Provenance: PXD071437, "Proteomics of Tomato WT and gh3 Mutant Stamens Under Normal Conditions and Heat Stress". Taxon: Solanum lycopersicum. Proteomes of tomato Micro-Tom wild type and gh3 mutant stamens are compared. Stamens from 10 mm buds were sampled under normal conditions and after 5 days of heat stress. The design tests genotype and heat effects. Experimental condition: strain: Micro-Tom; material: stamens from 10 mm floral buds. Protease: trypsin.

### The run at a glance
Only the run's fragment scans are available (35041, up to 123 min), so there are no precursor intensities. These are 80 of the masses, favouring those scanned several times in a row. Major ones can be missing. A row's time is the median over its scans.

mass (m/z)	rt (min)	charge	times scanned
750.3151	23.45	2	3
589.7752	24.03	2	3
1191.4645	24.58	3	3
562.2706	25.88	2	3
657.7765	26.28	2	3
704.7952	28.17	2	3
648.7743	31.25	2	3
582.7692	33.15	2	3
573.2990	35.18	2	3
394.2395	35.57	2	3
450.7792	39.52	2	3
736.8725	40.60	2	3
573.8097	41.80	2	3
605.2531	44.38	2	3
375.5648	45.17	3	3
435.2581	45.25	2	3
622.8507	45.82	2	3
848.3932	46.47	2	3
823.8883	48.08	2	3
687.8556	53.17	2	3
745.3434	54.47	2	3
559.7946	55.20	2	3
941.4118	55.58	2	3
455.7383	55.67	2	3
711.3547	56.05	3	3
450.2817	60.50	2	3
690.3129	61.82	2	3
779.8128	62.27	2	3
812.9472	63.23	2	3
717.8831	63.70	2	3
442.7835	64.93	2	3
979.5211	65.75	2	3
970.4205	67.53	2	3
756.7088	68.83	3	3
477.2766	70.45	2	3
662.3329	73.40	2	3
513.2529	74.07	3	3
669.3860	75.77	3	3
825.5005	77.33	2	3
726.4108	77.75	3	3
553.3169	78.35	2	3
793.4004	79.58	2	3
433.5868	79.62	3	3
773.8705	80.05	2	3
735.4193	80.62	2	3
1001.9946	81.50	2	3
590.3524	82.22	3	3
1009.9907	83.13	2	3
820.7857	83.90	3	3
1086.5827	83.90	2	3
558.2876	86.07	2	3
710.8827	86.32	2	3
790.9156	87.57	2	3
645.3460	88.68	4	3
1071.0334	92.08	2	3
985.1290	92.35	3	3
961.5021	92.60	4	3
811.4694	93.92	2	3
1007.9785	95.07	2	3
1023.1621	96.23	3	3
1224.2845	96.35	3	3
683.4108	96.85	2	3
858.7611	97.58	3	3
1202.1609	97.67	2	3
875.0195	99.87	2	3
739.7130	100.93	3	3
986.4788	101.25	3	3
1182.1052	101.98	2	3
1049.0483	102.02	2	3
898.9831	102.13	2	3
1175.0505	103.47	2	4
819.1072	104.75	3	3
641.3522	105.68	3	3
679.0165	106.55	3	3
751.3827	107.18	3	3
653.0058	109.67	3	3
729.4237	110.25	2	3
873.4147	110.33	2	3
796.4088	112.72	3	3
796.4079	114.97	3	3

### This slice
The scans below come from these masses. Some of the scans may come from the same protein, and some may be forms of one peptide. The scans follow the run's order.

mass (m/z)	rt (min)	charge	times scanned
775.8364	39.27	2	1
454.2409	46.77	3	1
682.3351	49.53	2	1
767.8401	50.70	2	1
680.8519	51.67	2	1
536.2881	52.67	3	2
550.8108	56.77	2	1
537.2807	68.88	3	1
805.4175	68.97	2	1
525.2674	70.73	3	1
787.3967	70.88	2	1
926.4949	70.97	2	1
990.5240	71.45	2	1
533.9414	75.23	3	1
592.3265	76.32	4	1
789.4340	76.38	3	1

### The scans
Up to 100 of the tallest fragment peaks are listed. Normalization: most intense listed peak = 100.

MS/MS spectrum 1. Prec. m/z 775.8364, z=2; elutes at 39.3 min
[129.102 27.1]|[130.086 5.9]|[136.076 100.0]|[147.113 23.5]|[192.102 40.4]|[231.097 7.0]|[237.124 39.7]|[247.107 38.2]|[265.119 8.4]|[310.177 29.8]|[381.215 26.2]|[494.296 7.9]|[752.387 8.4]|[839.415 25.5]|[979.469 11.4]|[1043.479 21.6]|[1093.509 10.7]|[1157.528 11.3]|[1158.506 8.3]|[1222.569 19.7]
Labelled peaks: 147.113 y1 | 310.177 y2 | 381.215 y3 | 494.296 y4 | 752.387 y6 | 839.415 y7 | 1043.479 y9 | 1157.528 y10 | 265.119 b2 | 129.102 y1-H2O | 130.086 y1-NH3 | 1222.569 y11-CH4SO | 247.107 b2-H2O | 237.124 a2 | 231.097 int. TE | 136.076 imm. Y
Proposed peptides:
1. YTENGM(+15.99)SEELAYK (confident, 99%)
Source protein: a variant or close relative of Ketol-acid reductoisomerase, chloroplastic (A0A3Q7HC76)

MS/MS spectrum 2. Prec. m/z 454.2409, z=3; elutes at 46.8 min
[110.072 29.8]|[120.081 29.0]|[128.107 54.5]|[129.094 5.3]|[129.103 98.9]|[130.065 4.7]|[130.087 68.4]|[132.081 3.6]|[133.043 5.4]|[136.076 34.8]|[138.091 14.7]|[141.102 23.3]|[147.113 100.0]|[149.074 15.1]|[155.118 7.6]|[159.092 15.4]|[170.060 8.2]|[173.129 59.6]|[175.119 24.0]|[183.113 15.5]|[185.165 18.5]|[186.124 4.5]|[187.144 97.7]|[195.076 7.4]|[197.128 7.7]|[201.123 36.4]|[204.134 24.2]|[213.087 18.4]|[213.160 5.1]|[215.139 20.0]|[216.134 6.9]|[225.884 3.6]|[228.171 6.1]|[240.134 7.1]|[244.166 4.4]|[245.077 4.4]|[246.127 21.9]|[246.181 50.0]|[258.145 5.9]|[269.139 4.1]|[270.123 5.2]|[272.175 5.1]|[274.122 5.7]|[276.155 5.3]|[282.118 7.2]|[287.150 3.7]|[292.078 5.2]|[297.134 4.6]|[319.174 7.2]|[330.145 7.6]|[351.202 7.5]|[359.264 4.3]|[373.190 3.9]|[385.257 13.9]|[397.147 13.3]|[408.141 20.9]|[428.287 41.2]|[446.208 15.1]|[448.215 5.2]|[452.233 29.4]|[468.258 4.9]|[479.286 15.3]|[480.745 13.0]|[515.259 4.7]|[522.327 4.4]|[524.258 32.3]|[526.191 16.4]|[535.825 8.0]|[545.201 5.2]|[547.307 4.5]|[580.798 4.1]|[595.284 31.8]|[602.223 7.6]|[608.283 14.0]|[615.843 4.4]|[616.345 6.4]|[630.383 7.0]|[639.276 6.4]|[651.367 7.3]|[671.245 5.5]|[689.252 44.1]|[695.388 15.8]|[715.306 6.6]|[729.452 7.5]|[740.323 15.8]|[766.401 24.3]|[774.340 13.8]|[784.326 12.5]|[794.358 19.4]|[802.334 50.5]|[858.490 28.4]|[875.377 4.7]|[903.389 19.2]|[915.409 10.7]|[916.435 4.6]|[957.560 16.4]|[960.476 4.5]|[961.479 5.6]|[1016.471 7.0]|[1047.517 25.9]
Labelled peaks: 147.113 y1 | 246.181 y2 | 359.264 y3 | 522.327 y4 | 651.367 y5 | 766.401 y6 | 452.233 y7²⁺ | 960.476 y8 | 480.745 y8²⁺ | 1047.517 y9 | 524.258 y9²⁺ | 580.798 y10²⁺ | 201.123 b2 | 129.103 y1-H2O | 130.087 y1-NH3 | 228.171 y2-H2O | 515.259 y9-H2O²⁺ | 183.113 b2-H2O | 173.129 a2 | 240.134 int. LSG-H2O | 258.145 int. LSG | 282.118 int. SGH | 397.147 int. SGHD | 408.141 int. DEY | 545.201 int. HDEY | 110.072 imm. H | 136.076 imm. Y
Proposed peptides:
1. VTLSGHDEYIVK (confident, 99%)
Source protein: a variant or close relative of Ketol-acid reductoisomerase, chloroplastic (A0A3Q7HC76)

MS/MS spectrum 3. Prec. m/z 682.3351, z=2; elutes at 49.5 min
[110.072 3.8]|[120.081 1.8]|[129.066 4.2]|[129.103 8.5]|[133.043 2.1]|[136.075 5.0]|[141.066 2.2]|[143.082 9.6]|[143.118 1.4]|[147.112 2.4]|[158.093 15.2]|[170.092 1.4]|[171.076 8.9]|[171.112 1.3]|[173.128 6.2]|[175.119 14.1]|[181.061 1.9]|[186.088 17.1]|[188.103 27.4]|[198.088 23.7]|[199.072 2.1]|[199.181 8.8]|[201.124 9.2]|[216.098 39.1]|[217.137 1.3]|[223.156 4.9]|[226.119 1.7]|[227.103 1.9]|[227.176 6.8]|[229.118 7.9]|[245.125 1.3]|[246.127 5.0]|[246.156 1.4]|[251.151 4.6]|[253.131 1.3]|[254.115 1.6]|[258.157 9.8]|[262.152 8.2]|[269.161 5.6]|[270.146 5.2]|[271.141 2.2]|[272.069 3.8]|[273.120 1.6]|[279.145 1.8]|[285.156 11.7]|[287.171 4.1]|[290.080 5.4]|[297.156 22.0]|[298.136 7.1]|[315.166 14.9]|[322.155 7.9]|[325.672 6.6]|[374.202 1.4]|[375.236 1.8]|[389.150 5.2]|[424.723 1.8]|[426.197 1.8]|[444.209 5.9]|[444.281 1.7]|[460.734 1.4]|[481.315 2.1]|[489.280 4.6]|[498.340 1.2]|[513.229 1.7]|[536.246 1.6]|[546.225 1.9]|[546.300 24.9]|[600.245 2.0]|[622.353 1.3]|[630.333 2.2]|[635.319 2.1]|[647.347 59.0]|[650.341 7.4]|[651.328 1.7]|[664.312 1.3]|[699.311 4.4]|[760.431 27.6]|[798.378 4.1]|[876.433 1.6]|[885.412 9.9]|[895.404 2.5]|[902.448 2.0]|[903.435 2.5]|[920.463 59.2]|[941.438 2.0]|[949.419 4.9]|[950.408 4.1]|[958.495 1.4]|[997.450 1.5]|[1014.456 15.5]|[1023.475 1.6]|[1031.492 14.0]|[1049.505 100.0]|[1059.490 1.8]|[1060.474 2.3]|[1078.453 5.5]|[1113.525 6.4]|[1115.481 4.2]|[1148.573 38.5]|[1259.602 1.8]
Labelled peaks: 175.119 y1 | 262.152 y2 | 375.236 y3 | 489.280 y4 | 546.300 y5 | 647.347 y6 | 760.431 y7 | 920.463 y8 | 460.734 y8²⁺ | 1049.505 y9 | 1148.573 y10 | 216.098 b2 | 315.166 b3 | 444.209 b4 | 158.093 y1-NH3 | 245.125 y2-NH3 | 902.448 y8-H2O | 903.435 y8-NH3 | 1031.492 y9-H2O | 198.088 b2-H2O | 199.072 b2-NH3 | 297.156 b3-H2O | 426.197 b4-H2O | 699.311 b6-H2O | 188.103 a2 | 287.171 a3 | 173.128 int. TV-CO | 201.124 int. TV | 229.118 int. VE | 272.069 int. EC(+57.02)-H2O | 273.120 int. TGN | 285.156 int. GNI | 290.080 int. EC(+57.02) | 389.150 int. VEC(+57.02) | 133.043 imm. C(cam)
Proposed peptides:
1. NTVEC(+57.02)ITGNISR (confident, 99%)
Source protein: a variant or close relative of Ketol-acid reductoisomerase, chloroplastic (A0A3Q7HC76)

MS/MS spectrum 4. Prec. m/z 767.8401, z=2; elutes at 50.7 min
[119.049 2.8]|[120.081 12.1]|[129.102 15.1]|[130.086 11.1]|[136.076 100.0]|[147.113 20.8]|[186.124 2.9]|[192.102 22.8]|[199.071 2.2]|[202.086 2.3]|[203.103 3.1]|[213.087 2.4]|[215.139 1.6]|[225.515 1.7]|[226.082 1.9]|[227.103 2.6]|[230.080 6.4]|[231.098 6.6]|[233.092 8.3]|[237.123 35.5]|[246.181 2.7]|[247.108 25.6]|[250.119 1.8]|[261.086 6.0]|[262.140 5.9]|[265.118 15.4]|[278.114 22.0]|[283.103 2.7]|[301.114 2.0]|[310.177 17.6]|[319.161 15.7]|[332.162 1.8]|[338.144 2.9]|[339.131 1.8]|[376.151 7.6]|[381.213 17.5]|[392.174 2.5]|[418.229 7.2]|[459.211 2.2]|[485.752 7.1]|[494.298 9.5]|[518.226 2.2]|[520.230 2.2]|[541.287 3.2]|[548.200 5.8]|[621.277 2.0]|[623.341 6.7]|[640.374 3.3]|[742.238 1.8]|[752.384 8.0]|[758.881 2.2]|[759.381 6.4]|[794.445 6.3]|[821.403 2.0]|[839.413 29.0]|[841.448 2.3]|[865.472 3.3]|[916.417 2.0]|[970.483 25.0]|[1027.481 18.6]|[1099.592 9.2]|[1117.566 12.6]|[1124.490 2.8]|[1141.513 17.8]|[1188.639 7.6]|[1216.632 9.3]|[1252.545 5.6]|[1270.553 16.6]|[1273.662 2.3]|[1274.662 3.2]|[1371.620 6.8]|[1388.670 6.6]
Against scan 1, the neutral mass is about 15.99 Da lighter. Recurring here: scan 1's b2, y1, y2, y3, y4, y6 and y7. Shifted by that mass: scan 1's y9 to 1027.481, y10 to 1141.513.
Labelled peaks: 147.113 y1 | 310.177 y2 | 381.213 y3 | 494.298 y4 | 623.341 y5 | 752.384 y6 | 839.413 y7 | 1027.481 y9 | 1141.513 y10 | 1270.553 y11 | 1371.620 y12 | 265.118 b2 | 129.102 y1-H2O | 130.086 y1-NH3 | 821.403 y7-H2O | 1124.490 y10-NH3 | 1252.545 y11-H2O | 247.108 b2-H2O | 376.151 b3-H2O | 548.200 b5-NH3 | 237.123 a2 | 203.103 int. TE-CO | 213.087 int. TE-H2O | 231.098 int. TE | 283.103 int. ENG-H2O | 301.114 int. ENG | 459.211 int. SEEL | 136.076 imm. Y
Proposed peptides:
1. YTENGMSEELAYK (confident, 99%)
Source protein: a variant or close relative of Ketol-acid reductoisomerase, chloroplastic (A0A3Q7HC76)

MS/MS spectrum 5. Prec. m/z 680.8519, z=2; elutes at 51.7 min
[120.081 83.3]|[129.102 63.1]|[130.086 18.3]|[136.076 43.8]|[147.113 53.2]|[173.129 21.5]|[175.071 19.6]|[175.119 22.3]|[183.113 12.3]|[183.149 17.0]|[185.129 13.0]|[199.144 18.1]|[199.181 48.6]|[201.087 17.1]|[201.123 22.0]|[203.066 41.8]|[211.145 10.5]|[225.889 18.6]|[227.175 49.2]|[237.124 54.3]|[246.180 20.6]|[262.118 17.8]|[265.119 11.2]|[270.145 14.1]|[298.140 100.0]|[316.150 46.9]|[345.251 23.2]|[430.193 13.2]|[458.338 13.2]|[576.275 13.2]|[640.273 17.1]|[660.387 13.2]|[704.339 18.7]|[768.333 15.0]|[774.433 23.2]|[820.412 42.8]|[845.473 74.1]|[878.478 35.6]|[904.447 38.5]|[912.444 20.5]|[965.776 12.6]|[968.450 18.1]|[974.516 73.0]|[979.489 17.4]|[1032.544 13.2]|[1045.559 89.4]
Labelled peaks: 147.113 y1 | 246.180 y2 | 345.251 y3 | 458.338 y4 | 660.387 y6 | 774.433 y7 | 845.473 y8 | 974.516 y9 | 1045.559 y10 | 203.066 b2 | 316.150 b3 | 129.102 y1-H2O | 130.086 y1-NH3 | 298.140 b3-H2O | 175.071 a2 | 173.129 int. SL-CO | 183.113 int. SL-H2O | 185.129 int. LA | 199.144 int. VV | 201.087 int. AE | 201.123 int. SL | 430.193 int. NSDI
Proposed peptides:
1. DSLAEANSDIVVK (confident, 99%)
Source protein: a variant or close relative of Ketol-acid reductoisomerase, chloroplastic (A0A3Q7HC76)

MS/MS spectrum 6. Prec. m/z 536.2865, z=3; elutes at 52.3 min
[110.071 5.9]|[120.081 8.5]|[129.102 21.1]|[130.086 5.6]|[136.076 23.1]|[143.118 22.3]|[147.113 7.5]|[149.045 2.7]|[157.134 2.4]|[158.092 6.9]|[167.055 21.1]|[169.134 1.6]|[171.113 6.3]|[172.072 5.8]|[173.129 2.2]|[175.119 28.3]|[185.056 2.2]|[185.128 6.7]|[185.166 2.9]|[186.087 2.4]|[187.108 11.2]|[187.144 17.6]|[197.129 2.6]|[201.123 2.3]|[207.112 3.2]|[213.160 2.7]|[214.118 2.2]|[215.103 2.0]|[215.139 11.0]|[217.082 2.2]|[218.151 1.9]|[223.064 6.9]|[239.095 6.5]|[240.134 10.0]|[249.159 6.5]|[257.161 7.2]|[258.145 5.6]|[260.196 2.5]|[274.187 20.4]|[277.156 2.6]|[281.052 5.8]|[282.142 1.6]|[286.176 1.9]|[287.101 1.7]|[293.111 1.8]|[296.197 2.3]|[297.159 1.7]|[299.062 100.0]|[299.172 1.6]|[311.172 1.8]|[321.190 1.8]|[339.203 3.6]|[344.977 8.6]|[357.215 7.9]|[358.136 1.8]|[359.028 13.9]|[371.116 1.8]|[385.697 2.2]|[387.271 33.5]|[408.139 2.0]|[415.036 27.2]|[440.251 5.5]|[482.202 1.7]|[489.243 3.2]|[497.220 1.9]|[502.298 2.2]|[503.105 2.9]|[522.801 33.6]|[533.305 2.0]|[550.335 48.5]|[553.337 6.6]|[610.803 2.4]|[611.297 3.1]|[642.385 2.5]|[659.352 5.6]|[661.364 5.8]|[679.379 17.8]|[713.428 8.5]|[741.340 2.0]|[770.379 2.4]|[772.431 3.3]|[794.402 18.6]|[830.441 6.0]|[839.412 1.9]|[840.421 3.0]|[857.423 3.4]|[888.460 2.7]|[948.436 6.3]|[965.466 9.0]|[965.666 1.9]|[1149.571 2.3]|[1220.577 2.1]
Labelled peaks: 175.119 y1 | 274.187 y2 | 387.271 y3 | 550.335 y4 | 679.379 y5 | 794.402 y6 | 965.466 y8 | 1149.571 y10 | 258.145 b2 | 357.215 b3 | 286.176 b5²⁺ | 642.385 b6 | 1220.577 b11 | 610.803 b11²⁺ | 158.092 y1-NH3 | 257.161 y2-NH3 | 533.305 y4-NH3 | 661.364 y5-H2O | 948.436 y8-NH3 | 240.134 b2-H2O | 339.203 b3-H2O | 440.251 b4-H2O | 553.337 b5-H2O | 287.101 int. GND | 358.136 int. AGND | 408.139 int. DEY | 136.076 imm. Y
Proposed peptides:
1. EKVTLAGNDEYIVR (confident, 99%)
Source protein: Ketol-acid reductoisomerase, chloroplastic (A0A3Q7HC76)

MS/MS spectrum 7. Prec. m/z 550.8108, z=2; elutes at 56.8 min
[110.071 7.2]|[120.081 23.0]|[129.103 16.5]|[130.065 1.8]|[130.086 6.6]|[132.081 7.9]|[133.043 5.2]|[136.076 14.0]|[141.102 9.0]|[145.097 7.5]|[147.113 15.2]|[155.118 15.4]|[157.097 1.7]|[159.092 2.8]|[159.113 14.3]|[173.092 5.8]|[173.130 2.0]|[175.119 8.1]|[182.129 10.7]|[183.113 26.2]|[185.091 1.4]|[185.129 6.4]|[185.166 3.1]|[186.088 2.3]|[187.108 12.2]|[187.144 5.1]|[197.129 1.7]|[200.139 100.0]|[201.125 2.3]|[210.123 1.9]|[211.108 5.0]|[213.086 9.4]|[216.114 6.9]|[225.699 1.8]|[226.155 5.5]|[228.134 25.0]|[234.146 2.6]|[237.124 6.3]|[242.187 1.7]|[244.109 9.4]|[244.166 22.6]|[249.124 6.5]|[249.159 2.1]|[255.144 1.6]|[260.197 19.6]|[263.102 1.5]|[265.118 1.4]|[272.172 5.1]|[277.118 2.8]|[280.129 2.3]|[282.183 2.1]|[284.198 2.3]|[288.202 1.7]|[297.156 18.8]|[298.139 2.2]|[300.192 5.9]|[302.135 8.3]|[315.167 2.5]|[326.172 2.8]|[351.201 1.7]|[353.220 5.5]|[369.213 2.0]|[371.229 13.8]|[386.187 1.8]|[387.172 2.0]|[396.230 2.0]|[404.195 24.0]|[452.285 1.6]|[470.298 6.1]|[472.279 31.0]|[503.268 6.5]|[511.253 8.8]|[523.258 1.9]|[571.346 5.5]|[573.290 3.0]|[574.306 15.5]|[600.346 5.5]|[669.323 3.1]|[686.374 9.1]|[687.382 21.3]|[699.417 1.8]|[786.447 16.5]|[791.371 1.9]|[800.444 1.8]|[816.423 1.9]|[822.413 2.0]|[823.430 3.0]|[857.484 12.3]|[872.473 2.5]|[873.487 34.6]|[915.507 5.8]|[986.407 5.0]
Labelled peaks: 147.113 y1 | 244.166 y2 | 404.195 y3 | 503.268 y4 | 574.306 y5 | 687.382 y6 | 786.447 y7 | 873.487 y8 | 228.134 b2 | 315.167 b3 | 129.103 y1-H2O | 130.086 y1-NH3 | 226.155 y2-H2O | 386.187 y3-H2O | 387.172 y3-NH3 | 210.123 b2-H2O | 211.108 b2-NH3 | 297.156 b3-H2O | 298.139 b3-NH3 | 396.230 b4-H2O | 200.139 a2 | 159.113 int. SV-CO | 173.130 int. IS-CO | 183.113 int. IS-H2O | 185.129 int. IA | 187.108 int. SV | 201.125 int. IS | 282.183 int. ISV-H2O | 284.198 int. VIA | 300.192 int. ISV | 371.229 int. SVIA | 133.043 imm. C(cam)
Proposed peptides:
1. NISVIAVC(+57.02)PK (confident, 99%)
Source protein: Ketol-acid reductoisomerase, chloroplastic (A0A3Q7HC76)

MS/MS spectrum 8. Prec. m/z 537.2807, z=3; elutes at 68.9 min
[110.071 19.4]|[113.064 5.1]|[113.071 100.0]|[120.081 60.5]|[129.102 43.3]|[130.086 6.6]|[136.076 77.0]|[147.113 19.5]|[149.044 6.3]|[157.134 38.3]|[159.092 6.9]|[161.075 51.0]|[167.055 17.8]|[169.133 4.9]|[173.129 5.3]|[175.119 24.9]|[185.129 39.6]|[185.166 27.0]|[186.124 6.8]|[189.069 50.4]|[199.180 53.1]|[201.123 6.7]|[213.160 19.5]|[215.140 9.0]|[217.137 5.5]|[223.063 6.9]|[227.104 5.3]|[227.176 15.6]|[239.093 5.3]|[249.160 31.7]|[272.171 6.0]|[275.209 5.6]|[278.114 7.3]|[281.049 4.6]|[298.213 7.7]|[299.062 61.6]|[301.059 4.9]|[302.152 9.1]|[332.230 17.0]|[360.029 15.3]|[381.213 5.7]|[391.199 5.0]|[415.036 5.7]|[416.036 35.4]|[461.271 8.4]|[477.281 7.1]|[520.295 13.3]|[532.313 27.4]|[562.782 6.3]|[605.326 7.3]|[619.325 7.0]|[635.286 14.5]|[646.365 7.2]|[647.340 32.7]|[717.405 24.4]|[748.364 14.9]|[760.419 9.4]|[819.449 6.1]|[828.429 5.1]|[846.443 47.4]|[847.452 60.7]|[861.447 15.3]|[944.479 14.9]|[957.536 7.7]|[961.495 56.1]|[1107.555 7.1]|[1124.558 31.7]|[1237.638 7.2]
Labelled peaks: 147.113 y1 | 275.209 y2 | 332.230 y3 | 461.271 y4 | 532.313 y5 | 647.340 y6 | 760.419 y7 | 847.452 y8 | 961.495 y9 | 1124.558 y10 | 562.782 y10²⁺ | 1237.638 y11 | 619.325 y11²⁺ | 189.069 b2 | 302.152 b3 | 129.102 y1-H2O | 130.086 y1-NH3 | 161.075 a2 | 298.213 int. LAL | 391.199 int. LYN | 136.076 imm. Y
Proposed peptides:
1. GMLALYNSLDAEGKK (confident, 99%)
Source protein: a variant or close relative of Ketol-acid reductoisomerase, chloroplastic (A0A3Q7HC76)

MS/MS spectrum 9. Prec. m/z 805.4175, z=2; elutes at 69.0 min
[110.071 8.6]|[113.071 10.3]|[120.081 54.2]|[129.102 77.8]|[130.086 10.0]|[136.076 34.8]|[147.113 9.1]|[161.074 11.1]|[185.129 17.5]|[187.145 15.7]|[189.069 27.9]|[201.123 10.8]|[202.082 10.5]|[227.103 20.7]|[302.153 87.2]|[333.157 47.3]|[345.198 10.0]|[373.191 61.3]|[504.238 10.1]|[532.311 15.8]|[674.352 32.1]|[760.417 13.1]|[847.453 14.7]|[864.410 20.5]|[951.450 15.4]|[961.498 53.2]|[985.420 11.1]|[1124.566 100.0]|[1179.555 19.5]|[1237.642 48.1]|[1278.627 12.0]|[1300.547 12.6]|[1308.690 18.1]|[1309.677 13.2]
The same neutral mass as scan 8, in a different charge state and at about the same time. Recurring here: that scan's b3, y1, y5, y7, y8, y9, y10 and y11.
Labelled peaks: 147.113 y1 | 532.311 y5 | 760.417 y7 | 847.453 y8 | 961.498 y9 | 1124.566 y10 | 1237.642 y11 | 1308.690 y12 | 189.069 b2 | 302.153 b3 | 373.191 b4 | 129.102 y1-H2O | 130.086 y1-NH3 | 161.074 a2 | 345.198 a4 | 185.129 int. LA | 201.123 int. SL | 202.082 int. NS | 136.076 imm. Y
Proposed peptides:
1. GMLALYNSLDAEGKK (confident, 99%)
Source protein: a variant or close relative of Ketol-acid reductoisomerase, chloroplastic (A0A3Q7HC76)

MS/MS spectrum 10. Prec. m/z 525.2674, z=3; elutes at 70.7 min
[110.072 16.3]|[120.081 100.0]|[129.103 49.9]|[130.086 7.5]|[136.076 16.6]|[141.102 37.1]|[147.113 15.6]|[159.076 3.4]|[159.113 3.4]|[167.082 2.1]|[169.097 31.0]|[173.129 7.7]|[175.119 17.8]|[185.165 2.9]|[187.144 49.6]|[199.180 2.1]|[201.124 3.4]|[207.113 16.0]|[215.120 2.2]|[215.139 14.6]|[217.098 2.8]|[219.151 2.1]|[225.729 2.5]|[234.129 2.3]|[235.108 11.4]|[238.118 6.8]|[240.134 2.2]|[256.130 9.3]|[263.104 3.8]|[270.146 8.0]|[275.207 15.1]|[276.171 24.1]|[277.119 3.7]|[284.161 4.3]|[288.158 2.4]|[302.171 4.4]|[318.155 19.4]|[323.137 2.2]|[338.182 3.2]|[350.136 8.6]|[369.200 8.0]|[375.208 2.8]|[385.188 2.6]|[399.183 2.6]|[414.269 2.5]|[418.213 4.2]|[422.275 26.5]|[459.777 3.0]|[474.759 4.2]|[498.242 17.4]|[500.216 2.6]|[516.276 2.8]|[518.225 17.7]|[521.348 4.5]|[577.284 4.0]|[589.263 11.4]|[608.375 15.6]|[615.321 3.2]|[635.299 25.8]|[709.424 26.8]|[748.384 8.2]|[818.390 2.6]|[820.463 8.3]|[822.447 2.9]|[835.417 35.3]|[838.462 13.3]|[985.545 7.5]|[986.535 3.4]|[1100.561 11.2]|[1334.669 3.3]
Labelled peaks: 147.113 y1 | 275.207 y2 | 422.275 y3 | 521.348 y4 | 608.375 y5 | 709.424 y6 | 838.462 y7 | 985.545 y8 | 1100.561 y9 | 1334.669 y11 | 169.097 b2 | 240.134 b3 | 589.263 b6 | 129.103 y1-H2O | 130.086 y1-NH3 | 820.463 y7-H2O | 615.321 y10-H2O²⁺ | 141.102 a2 | 159.076 int. AS | 207.113 int. SF-CO | 217.098 int. SF-H2O | 235.108 int. SF | 238.118 int. PAS-H2O | 256.130 int. PAS | 263.104 int. FD | 270.146 int. TSV-H2O | 276.171 int. FK | 277.119 int. FE | 288.158 int. TSV | 350.136 int. SFD | 518.225 int. PASFD | 120.081 imm. F
Proposed peptides:
1. APASFDFETSVFKK (confident, 99%)
Source protein: Ketol-acid reductoisomerase, chloroplastic (A0A3Q7HC76)

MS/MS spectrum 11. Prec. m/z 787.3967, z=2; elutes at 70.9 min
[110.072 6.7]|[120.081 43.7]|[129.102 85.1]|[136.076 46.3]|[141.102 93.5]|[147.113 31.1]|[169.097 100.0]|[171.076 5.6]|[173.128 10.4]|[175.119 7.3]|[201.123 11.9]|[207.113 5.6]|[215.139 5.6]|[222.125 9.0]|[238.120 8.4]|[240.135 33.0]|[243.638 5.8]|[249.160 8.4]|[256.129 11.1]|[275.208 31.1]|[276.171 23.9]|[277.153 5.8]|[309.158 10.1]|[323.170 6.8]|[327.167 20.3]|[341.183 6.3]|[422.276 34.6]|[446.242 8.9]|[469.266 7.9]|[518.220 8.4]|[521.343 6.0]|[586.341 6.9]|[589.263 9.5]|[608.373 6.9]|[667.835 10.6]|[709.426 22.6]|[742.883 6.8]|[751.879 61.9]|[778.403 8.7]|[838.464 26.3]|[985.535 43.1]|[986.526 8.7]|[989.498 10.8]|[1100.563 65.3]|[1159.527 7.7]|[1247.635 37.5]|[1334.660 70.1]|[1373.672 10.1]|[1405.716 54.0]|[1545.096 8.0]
The same neutral mass as scan 10, in a different charge state and at about the same time. The peaks in common include that scan's y3, y4, y5, y6, y7, y8, y9 and y11.
Labelled peaks: 147.113 y1 | 275.208 y2 | 422.276 y3 | 521.343 y4 | 608.373 y5 | 709.426 y6 | 838.464 y7 | 985.535 y8 | 1100.563 y9 | 1247.635 y10 | 1334.660 y11 | 667.835 y11²⁺ | 751.879 y13²⁺ | 169.097 b2 | 240.135 b3 | 327.167 b4 | 589.263 b6 | 129.102 y1-H2O | 222.125 b3-H2O | 309.158 b4-H2O | 141.102 a2 | 238.120 int. PAS-H2O | 256.129 int. PAS | 276.171 int. FK | 120.081 imm. F
Proposed peptides:
1. APASFDFETSVFKK (confident, 99%)
Source protein: Ketol-acid reductoisomerase, chloroplastic (A0A3Q7HC76)

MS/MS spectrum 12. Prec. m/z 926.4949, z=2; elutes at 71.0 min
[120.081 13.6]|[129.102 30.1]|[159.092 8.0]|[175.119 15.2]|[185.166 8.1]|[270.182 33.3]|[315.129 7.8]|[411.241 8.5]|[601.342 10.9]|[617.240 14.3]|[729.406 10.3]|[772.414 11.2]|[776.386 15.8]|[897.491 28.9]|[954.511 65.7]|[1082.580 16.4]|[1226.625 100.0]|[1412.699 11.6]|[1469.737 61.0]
Labelled peaks: 175.119 y1 | 601.342 y5 | 729.406 y6 | 897.491 y8 | 954.511 y9 | 1082.580 y10 | 1226.625 y12 | 1412.699 y13 | 1469.737 y14 | 270.182 b3 | 159.092 imm. W
Proposed peptides:
1. IGVIGWGSQGPAQAQNLR (confident, 99%)
Source protein: Ketol-acid reductoisomerase, chloroplastic (A0A3Q7HC76)

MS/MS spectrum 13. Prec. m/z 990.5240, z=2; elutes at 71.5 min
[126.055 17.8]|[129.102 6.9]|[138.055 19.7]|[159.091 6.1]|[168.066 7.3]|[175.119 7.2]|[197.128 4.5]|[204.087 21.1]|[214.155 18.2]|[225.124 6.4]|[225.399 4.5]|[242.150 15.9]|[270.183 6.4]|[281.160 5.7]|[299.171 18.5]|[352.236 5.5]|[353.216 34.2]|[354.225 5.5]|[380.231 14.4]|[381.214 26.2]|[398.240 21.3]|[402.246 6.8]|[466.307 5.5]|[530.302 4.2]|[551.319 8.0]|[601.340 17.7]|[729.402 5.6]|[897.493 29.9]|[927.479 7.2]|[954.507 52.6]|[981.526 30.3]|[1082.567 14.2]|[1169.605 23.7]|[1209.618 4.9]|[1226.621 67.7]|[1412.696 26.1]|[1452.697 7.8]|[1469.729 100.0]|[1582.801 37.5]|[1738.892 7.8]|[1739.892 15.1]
Relative to scan 12, this peptide measures about 128.06 Da heavier. Recurring here: that scan's y5, y6, y8, y9, y10, y12, y13 and y14. Moved by the same mass: that scan's b3 to 398.240 (b4 here).
Labelled peaks: 175.119 y1 | 402.246 y3 | 530.302 y4 | 601.340 y5 | 729.402 y6 | 897.493 y8 | 954.507 y9 | 1082.567 y10 | 1169.605 y11 | 1226.621 y12 | 1412.696 y13 | 1469.729 y14 | 1582.801 y15 | 1738.892 y17 | 242.150 b2 | 299.171 b3 | 398.240 b4 | 1452.697 y14-NH3 | 225.124 b2-NH3 | 281.160 b3-H2O | 380.231 b4-H2O | 381.214 b4-NH3 | 551.319 b6-NH3 | 214.155 a2 | 981.526 precursor-H2O²⁺ | 270.183 int. IGV | 159.091 imm. W | 1739.892 y17 M+1
Proposed peptides:
1. QIGVIGWGSQGPAQAQNLR (confident, 99%)
Source protein: Ketol-acid reductoisomerase, chloroplastic (A0A3Q7HC76)

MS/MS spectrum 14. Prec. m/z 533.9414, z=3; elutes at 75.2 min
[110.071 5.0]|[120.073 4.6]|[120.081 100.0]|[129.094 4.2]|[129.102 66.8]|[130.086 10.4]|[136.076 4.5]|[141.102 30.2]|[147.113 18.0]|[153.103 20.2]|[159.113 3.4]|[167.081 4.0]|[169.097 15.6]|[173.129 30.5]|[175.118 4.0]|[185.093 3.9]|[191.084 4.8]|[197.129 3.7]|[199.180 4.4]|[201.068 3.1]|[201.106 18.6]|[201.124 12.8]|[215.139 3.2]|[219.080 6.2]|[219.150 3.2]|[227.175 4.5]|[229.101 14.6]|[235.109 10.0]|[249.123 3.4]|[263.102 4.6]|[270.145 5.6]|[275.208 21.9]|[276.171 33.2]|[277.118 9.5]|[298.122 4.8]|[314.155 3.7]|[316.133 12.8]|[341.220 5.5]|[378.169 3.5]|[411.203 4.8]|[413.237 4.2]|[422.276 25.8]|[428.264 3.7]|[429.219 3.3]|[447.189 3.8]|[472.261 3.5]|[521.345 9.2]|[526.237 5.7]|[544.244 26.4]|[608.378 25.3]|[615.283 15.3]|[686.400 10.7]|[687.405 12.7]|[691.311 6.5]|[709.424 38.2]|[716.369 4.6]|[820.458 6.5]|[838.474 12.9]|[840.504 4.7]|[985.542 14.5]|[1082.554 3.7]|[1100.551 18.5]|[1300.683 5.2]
Labelled peaks: 147.113 y1 | 275.208 y2 | 422.276 y3 | 521.345 y4 | 608.378 y5 | 709.424 y6 | 838.474 y7 | 985.542 y8 | 1100.551 y9 | 1300.683 y11 | 716.369 y12²⁺ | 169.097 b2 | 615.283 b6 | 129.102 y1-H2O | 130.086 y1-NH3 | 820.458 y7-H2O | 1082.554 y9-H2O | 141.102 a2 | 173.129 int. SL-CO | 191.084 int. MS-CO | 201.068 int. MS-H2O | 201.106 int. PM-CO | 201.124 int. SL | 219.080 int. MS | 229.101 int. PM | 235.109 int. DF-CO | 249.123 int. FE-CO | 263.102 int. DF | 276.171 int. FK | 277.118 int. FE | 298.122 int. PMS-H2O | 316.133 int. PMS | 378.169 int. FET | 429.219 int. PMSL | 447.189 int. MSLD | 544.244 int. PMSLD | 691.311 int. PMSLDF | 120.081 imm. F
Proposed peptides:
1. APMSLDFETSVFKK (confident, 99%)
Source protein: a variant or close relative of Ketol-acid reductoisomerase, chloroplastic (A0A3Q7HC76)

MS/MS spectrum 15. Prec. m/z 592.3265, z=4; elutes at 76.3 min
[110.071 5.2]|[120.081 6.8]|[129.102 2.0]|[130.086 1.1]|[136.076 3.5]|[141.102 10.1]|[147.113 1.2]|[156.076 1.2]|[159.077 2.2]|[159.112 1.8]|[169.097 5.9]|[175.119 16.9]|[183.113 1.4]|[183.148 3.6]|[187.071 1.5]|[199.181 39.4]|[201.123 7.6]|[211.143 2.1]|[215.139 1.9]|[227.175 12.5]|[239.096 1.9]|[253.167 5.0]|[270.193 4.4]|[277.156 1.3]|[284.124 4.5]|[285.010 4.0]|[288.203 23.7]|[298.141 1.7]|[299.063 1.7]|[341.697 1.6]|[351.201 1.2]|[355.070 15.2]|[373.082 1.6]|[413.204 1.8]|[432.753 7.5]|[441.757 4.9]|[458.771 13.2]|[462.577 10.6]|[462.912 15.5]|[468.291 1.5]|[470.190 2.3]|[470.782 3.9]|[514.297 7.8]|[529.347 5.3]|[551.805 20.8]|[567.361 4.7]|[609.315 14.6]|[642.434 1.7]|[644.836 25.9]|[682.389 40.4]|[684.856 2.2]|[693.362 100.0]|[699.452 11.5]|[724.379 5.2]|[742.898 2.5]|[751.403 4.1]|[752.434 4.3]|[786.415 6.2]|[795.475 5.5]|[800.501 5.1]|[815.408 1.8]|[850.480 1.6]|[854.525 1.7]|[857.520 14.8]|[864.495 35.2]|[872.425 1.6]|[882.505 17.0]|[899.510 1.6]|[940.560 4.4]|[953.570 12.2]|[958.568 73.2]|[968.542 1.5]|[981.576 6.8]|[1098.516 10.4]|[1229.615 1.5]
Labelled peaks: 175.119 y1 | 288.203 y2 | 514.297 y4 | 458.771 y7²⁺ | 551.805 y9²⁺ | 609.315 y10²⁺ | 644.836 y11²⁺ | 693.362 y12²⁺ | 462.577 y12³⁺ | 742.898 y13²⁺ | 786.415 y14²⁺ | 270.193 b2 | 468.291 b4 | 567.361 b5 | 682.389 b6 | 341.697 b6²⁺ | 795.475 b7 | 882.505 b8 | 441.757 b8²⁺ | 981.576 b9 | 752.434 y6-NH3 | 899.510 y7-NH3 | 684.856 y12-NH3²⁺ | 253.167 b2-NH3 | 864.495 b8-H2O | 432.753 b8-H2O²⁺ | 141.102 int. PA-CO | 159.077 int. AD-CO | 169.097 int. PA | 183.113 int. TV-H2O | 187.071 int. AD | 201.123 int. TV | 284.124 int. PAD | 413.204 int. PTVD | 470.190 int. PADAD | 120.081 imm. F | 462.912 y12³⁺ M+1
Proposed peptides:
1. LRPTVDISVPADADFVRPELR (confident, 99%)
Source protein: a variant or close relative of Ketol-acid reductoisomerase, chloroplastic (A0A3Q7HC76)
Likely interfering peptide: LITGTGLQLLR (2+, m/z 592.87): 227.175 b2 | 529.347 y4 | 642.434 y5 | 699.452 y6 | 800.501 y7 | 857.520 y8 | 958.568 y9

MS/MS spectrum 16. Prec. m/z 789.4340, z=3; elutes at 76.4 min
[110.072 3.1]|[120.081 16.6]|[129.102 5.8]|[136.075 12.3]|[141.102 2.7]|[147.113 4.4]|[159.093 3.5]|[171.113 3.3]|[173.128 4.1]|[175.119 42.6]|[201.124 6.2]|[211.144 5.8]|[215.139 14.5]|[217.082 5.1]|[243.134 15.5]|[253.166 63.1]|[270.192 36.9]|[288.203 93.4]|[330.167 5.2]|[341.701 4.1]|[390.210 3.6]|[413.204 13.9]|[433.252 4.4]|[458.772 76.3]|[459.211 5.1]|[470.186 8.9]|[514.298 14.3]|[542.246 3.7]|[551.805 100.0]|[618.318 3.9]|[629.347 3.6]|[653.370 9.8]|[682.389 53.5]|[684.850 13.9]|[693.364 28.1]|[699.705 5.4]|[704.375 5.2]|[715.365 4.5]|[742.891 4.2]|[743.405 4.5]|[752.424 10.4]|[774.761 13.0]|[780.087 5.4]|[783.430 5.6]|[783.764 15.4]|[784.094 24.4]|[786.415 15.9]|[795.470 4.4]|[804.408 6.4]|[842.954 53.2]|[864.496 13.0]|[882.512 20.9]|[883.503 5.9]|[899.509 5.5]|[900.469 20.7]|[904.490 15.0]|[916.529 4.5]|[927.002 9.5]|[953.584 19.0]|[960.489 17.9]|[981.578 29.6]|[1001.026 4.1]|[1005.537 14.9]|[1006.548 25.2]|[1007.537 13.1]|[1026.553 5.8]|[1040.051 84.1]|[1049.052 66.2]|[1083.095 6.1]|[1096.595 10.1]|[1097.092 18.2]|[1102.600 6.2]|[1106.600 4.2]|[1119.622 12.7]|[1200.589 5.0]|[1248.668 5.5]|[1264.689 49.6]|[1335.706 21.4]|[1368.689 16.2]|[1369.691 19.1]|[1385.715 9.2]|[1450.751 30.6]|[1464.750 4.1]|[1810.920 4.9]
The same neutral mass as scan 15, at another charge and at about the same time. Recurring here: scan 15's y1, y2, y4, y7²⁺, y9²⁺, y12²⁺, y13²⁺ and y14²⁺.
Labelled peaks: 175.119 y1 | 288.203 y2 | 514.298 y4 | 916.529 y7 | 458.772 y7²⁺ | 1102.600 y9 | 551.805 y9²⁺ | 1385.715 y12 | 693.364 y12²⁺ | 742.891 y13²⁺ | 786.415 y14²⁺ | 842.954 y15²⁺ | 900.469 y16²⁺ | 1049.052 y19²⁺ | 699.705 y19³⁺ | 270.192 b2 | 682.389 b6 | 341.701 b6²⁺ | 795.470 b7 | 882.512 b8 | 981.578 b9 | 1264.689 b12 | 1450.751 b14 | 927.002 b17²⁺ | 1040.051 b19²⁺ | 1096.595 b20²⁺ | 653.370 y5-NH3 | 899.509 y7-NH3 | 1200.589 y10-NH3 | 1368.689 y12-NH3 | 684.850 y12-NH3²⁺ | 253.166 b2-NH3 | 864.496 b8-H2O | 953.584 a9 | 783.430 precursor-H2O³⁺ | 783.764 precursor-NH3³⁺ | 173.128 int. TV-CO | 201.124 int. TV | 215.139 int. EL-CO | 243.134 int. EL | 413.204 int. PTVD | 470.186 int. PADAD | 120.081 imm. F | 784.094 precursor-NH3³⁺ M+1 | 1097.092 b20²⁺ M+1 | 1369.691 y12-NH3 M+1
Proposed peptides:
1. LRPTVDISVPADADFVRPELR (confident, 99%)
Source protein: a variant or close relative of Ketol-acid reductoisomerase, chloroplastic (A0A3Q7HC76)

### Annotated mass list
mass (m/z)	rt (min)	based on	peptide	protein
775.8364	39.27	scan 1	YTENGM(+15.99)SEELAYK	a variant or close relative of Ketol-acid reductoisomerase, chloroplastic (A0A3Q7HC76)
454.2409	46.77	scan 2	VTLSGHDEYIVK	a variant or close relative of Ketol-acid reductoisomerase, chloroplastic (A0A3Q7HC76)
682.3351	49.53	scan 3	NTVEC(+57.02)ITGNISR	a variant or close relative of Ketol-acid reductoisomerase, chloroplastic (A0A3Q7HC76)
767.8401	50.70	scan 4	YTENGMSEELAYK	a variant or close relative of Ketol-acid reductoisomerase, chloroplastic (A0A3Q7HC76)
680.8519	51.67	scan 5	DSLAEANSDIVVK	a variant or close relative of Ketol-acid reductoisomerase, chloroplastic (A0A3Q7HC76)
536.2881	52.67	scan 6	EKVTLAGNDEYIVR	Ketol-acid reductoisomerase, chloroplastic (A0A3Q7HC76)
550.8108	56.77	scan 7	NISVIAVC(+57.02)PK	Ketol-acid reductoisomerase, chloroplastic (A0A3Q7HC76)
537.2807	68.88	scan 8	GMLALYNSLDAEGKK	a variant or close relative of Ketol-acid reductoisomerase, chloroplastic (A0A3Q7HC76)
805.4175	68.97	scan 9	GMLALYNSLDAEGKK	a variant or close relative of Ketol-acid reductoisomerase, chloroplastic (A0A3Q7HC76)
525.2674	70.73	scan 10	APASFDFETSVFKK	Ketol-acid reductoisomerase, chloroplastic (A0A3Q7HC76)
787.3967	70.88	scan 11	APASFDFETSVFKK	Ketol-acid reductoisomerase, chloroplastic (A0A3Q7HC76)
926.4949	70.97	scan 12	IGVIGWGSQGPAQAQNLR	Ketol-acid reductoisomerase, chloroplastic (A0A3Q7HC76)
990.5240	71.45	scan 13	QIGVIGWGSQGPAQAQNLR	Ketol-acid reductoisomerase, chloroplastic (A0A3Q7HC76)
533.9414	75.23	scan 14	APMSLDFETSVFKK	a variant or close relative of Ketol-acid reductoisomerase, chloroplastic (A0A3Q7HC76)
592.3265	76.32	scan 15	LRPTVDISVPADADFVRPELR	a variant or close relative of Ketol-acid reductoisomerase, chloroplastic (A0A3Q7HC76)
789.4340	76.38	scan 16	LRPTVDISVPADADFVRPELR	a variant or close relative of Ketol-acid reductoisomerase, chloroplastic (A0A3Q7HC76)

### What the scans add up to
- Scans 1, 2, 3, 4, 5, 6, 7, 8, 9, 10, 11, 12, 13, 14, 15 and 16: 12 peptides of Ketol-acid reductoisomerase, chloroplastic (A0A3Q7HC76) or of its close relatives.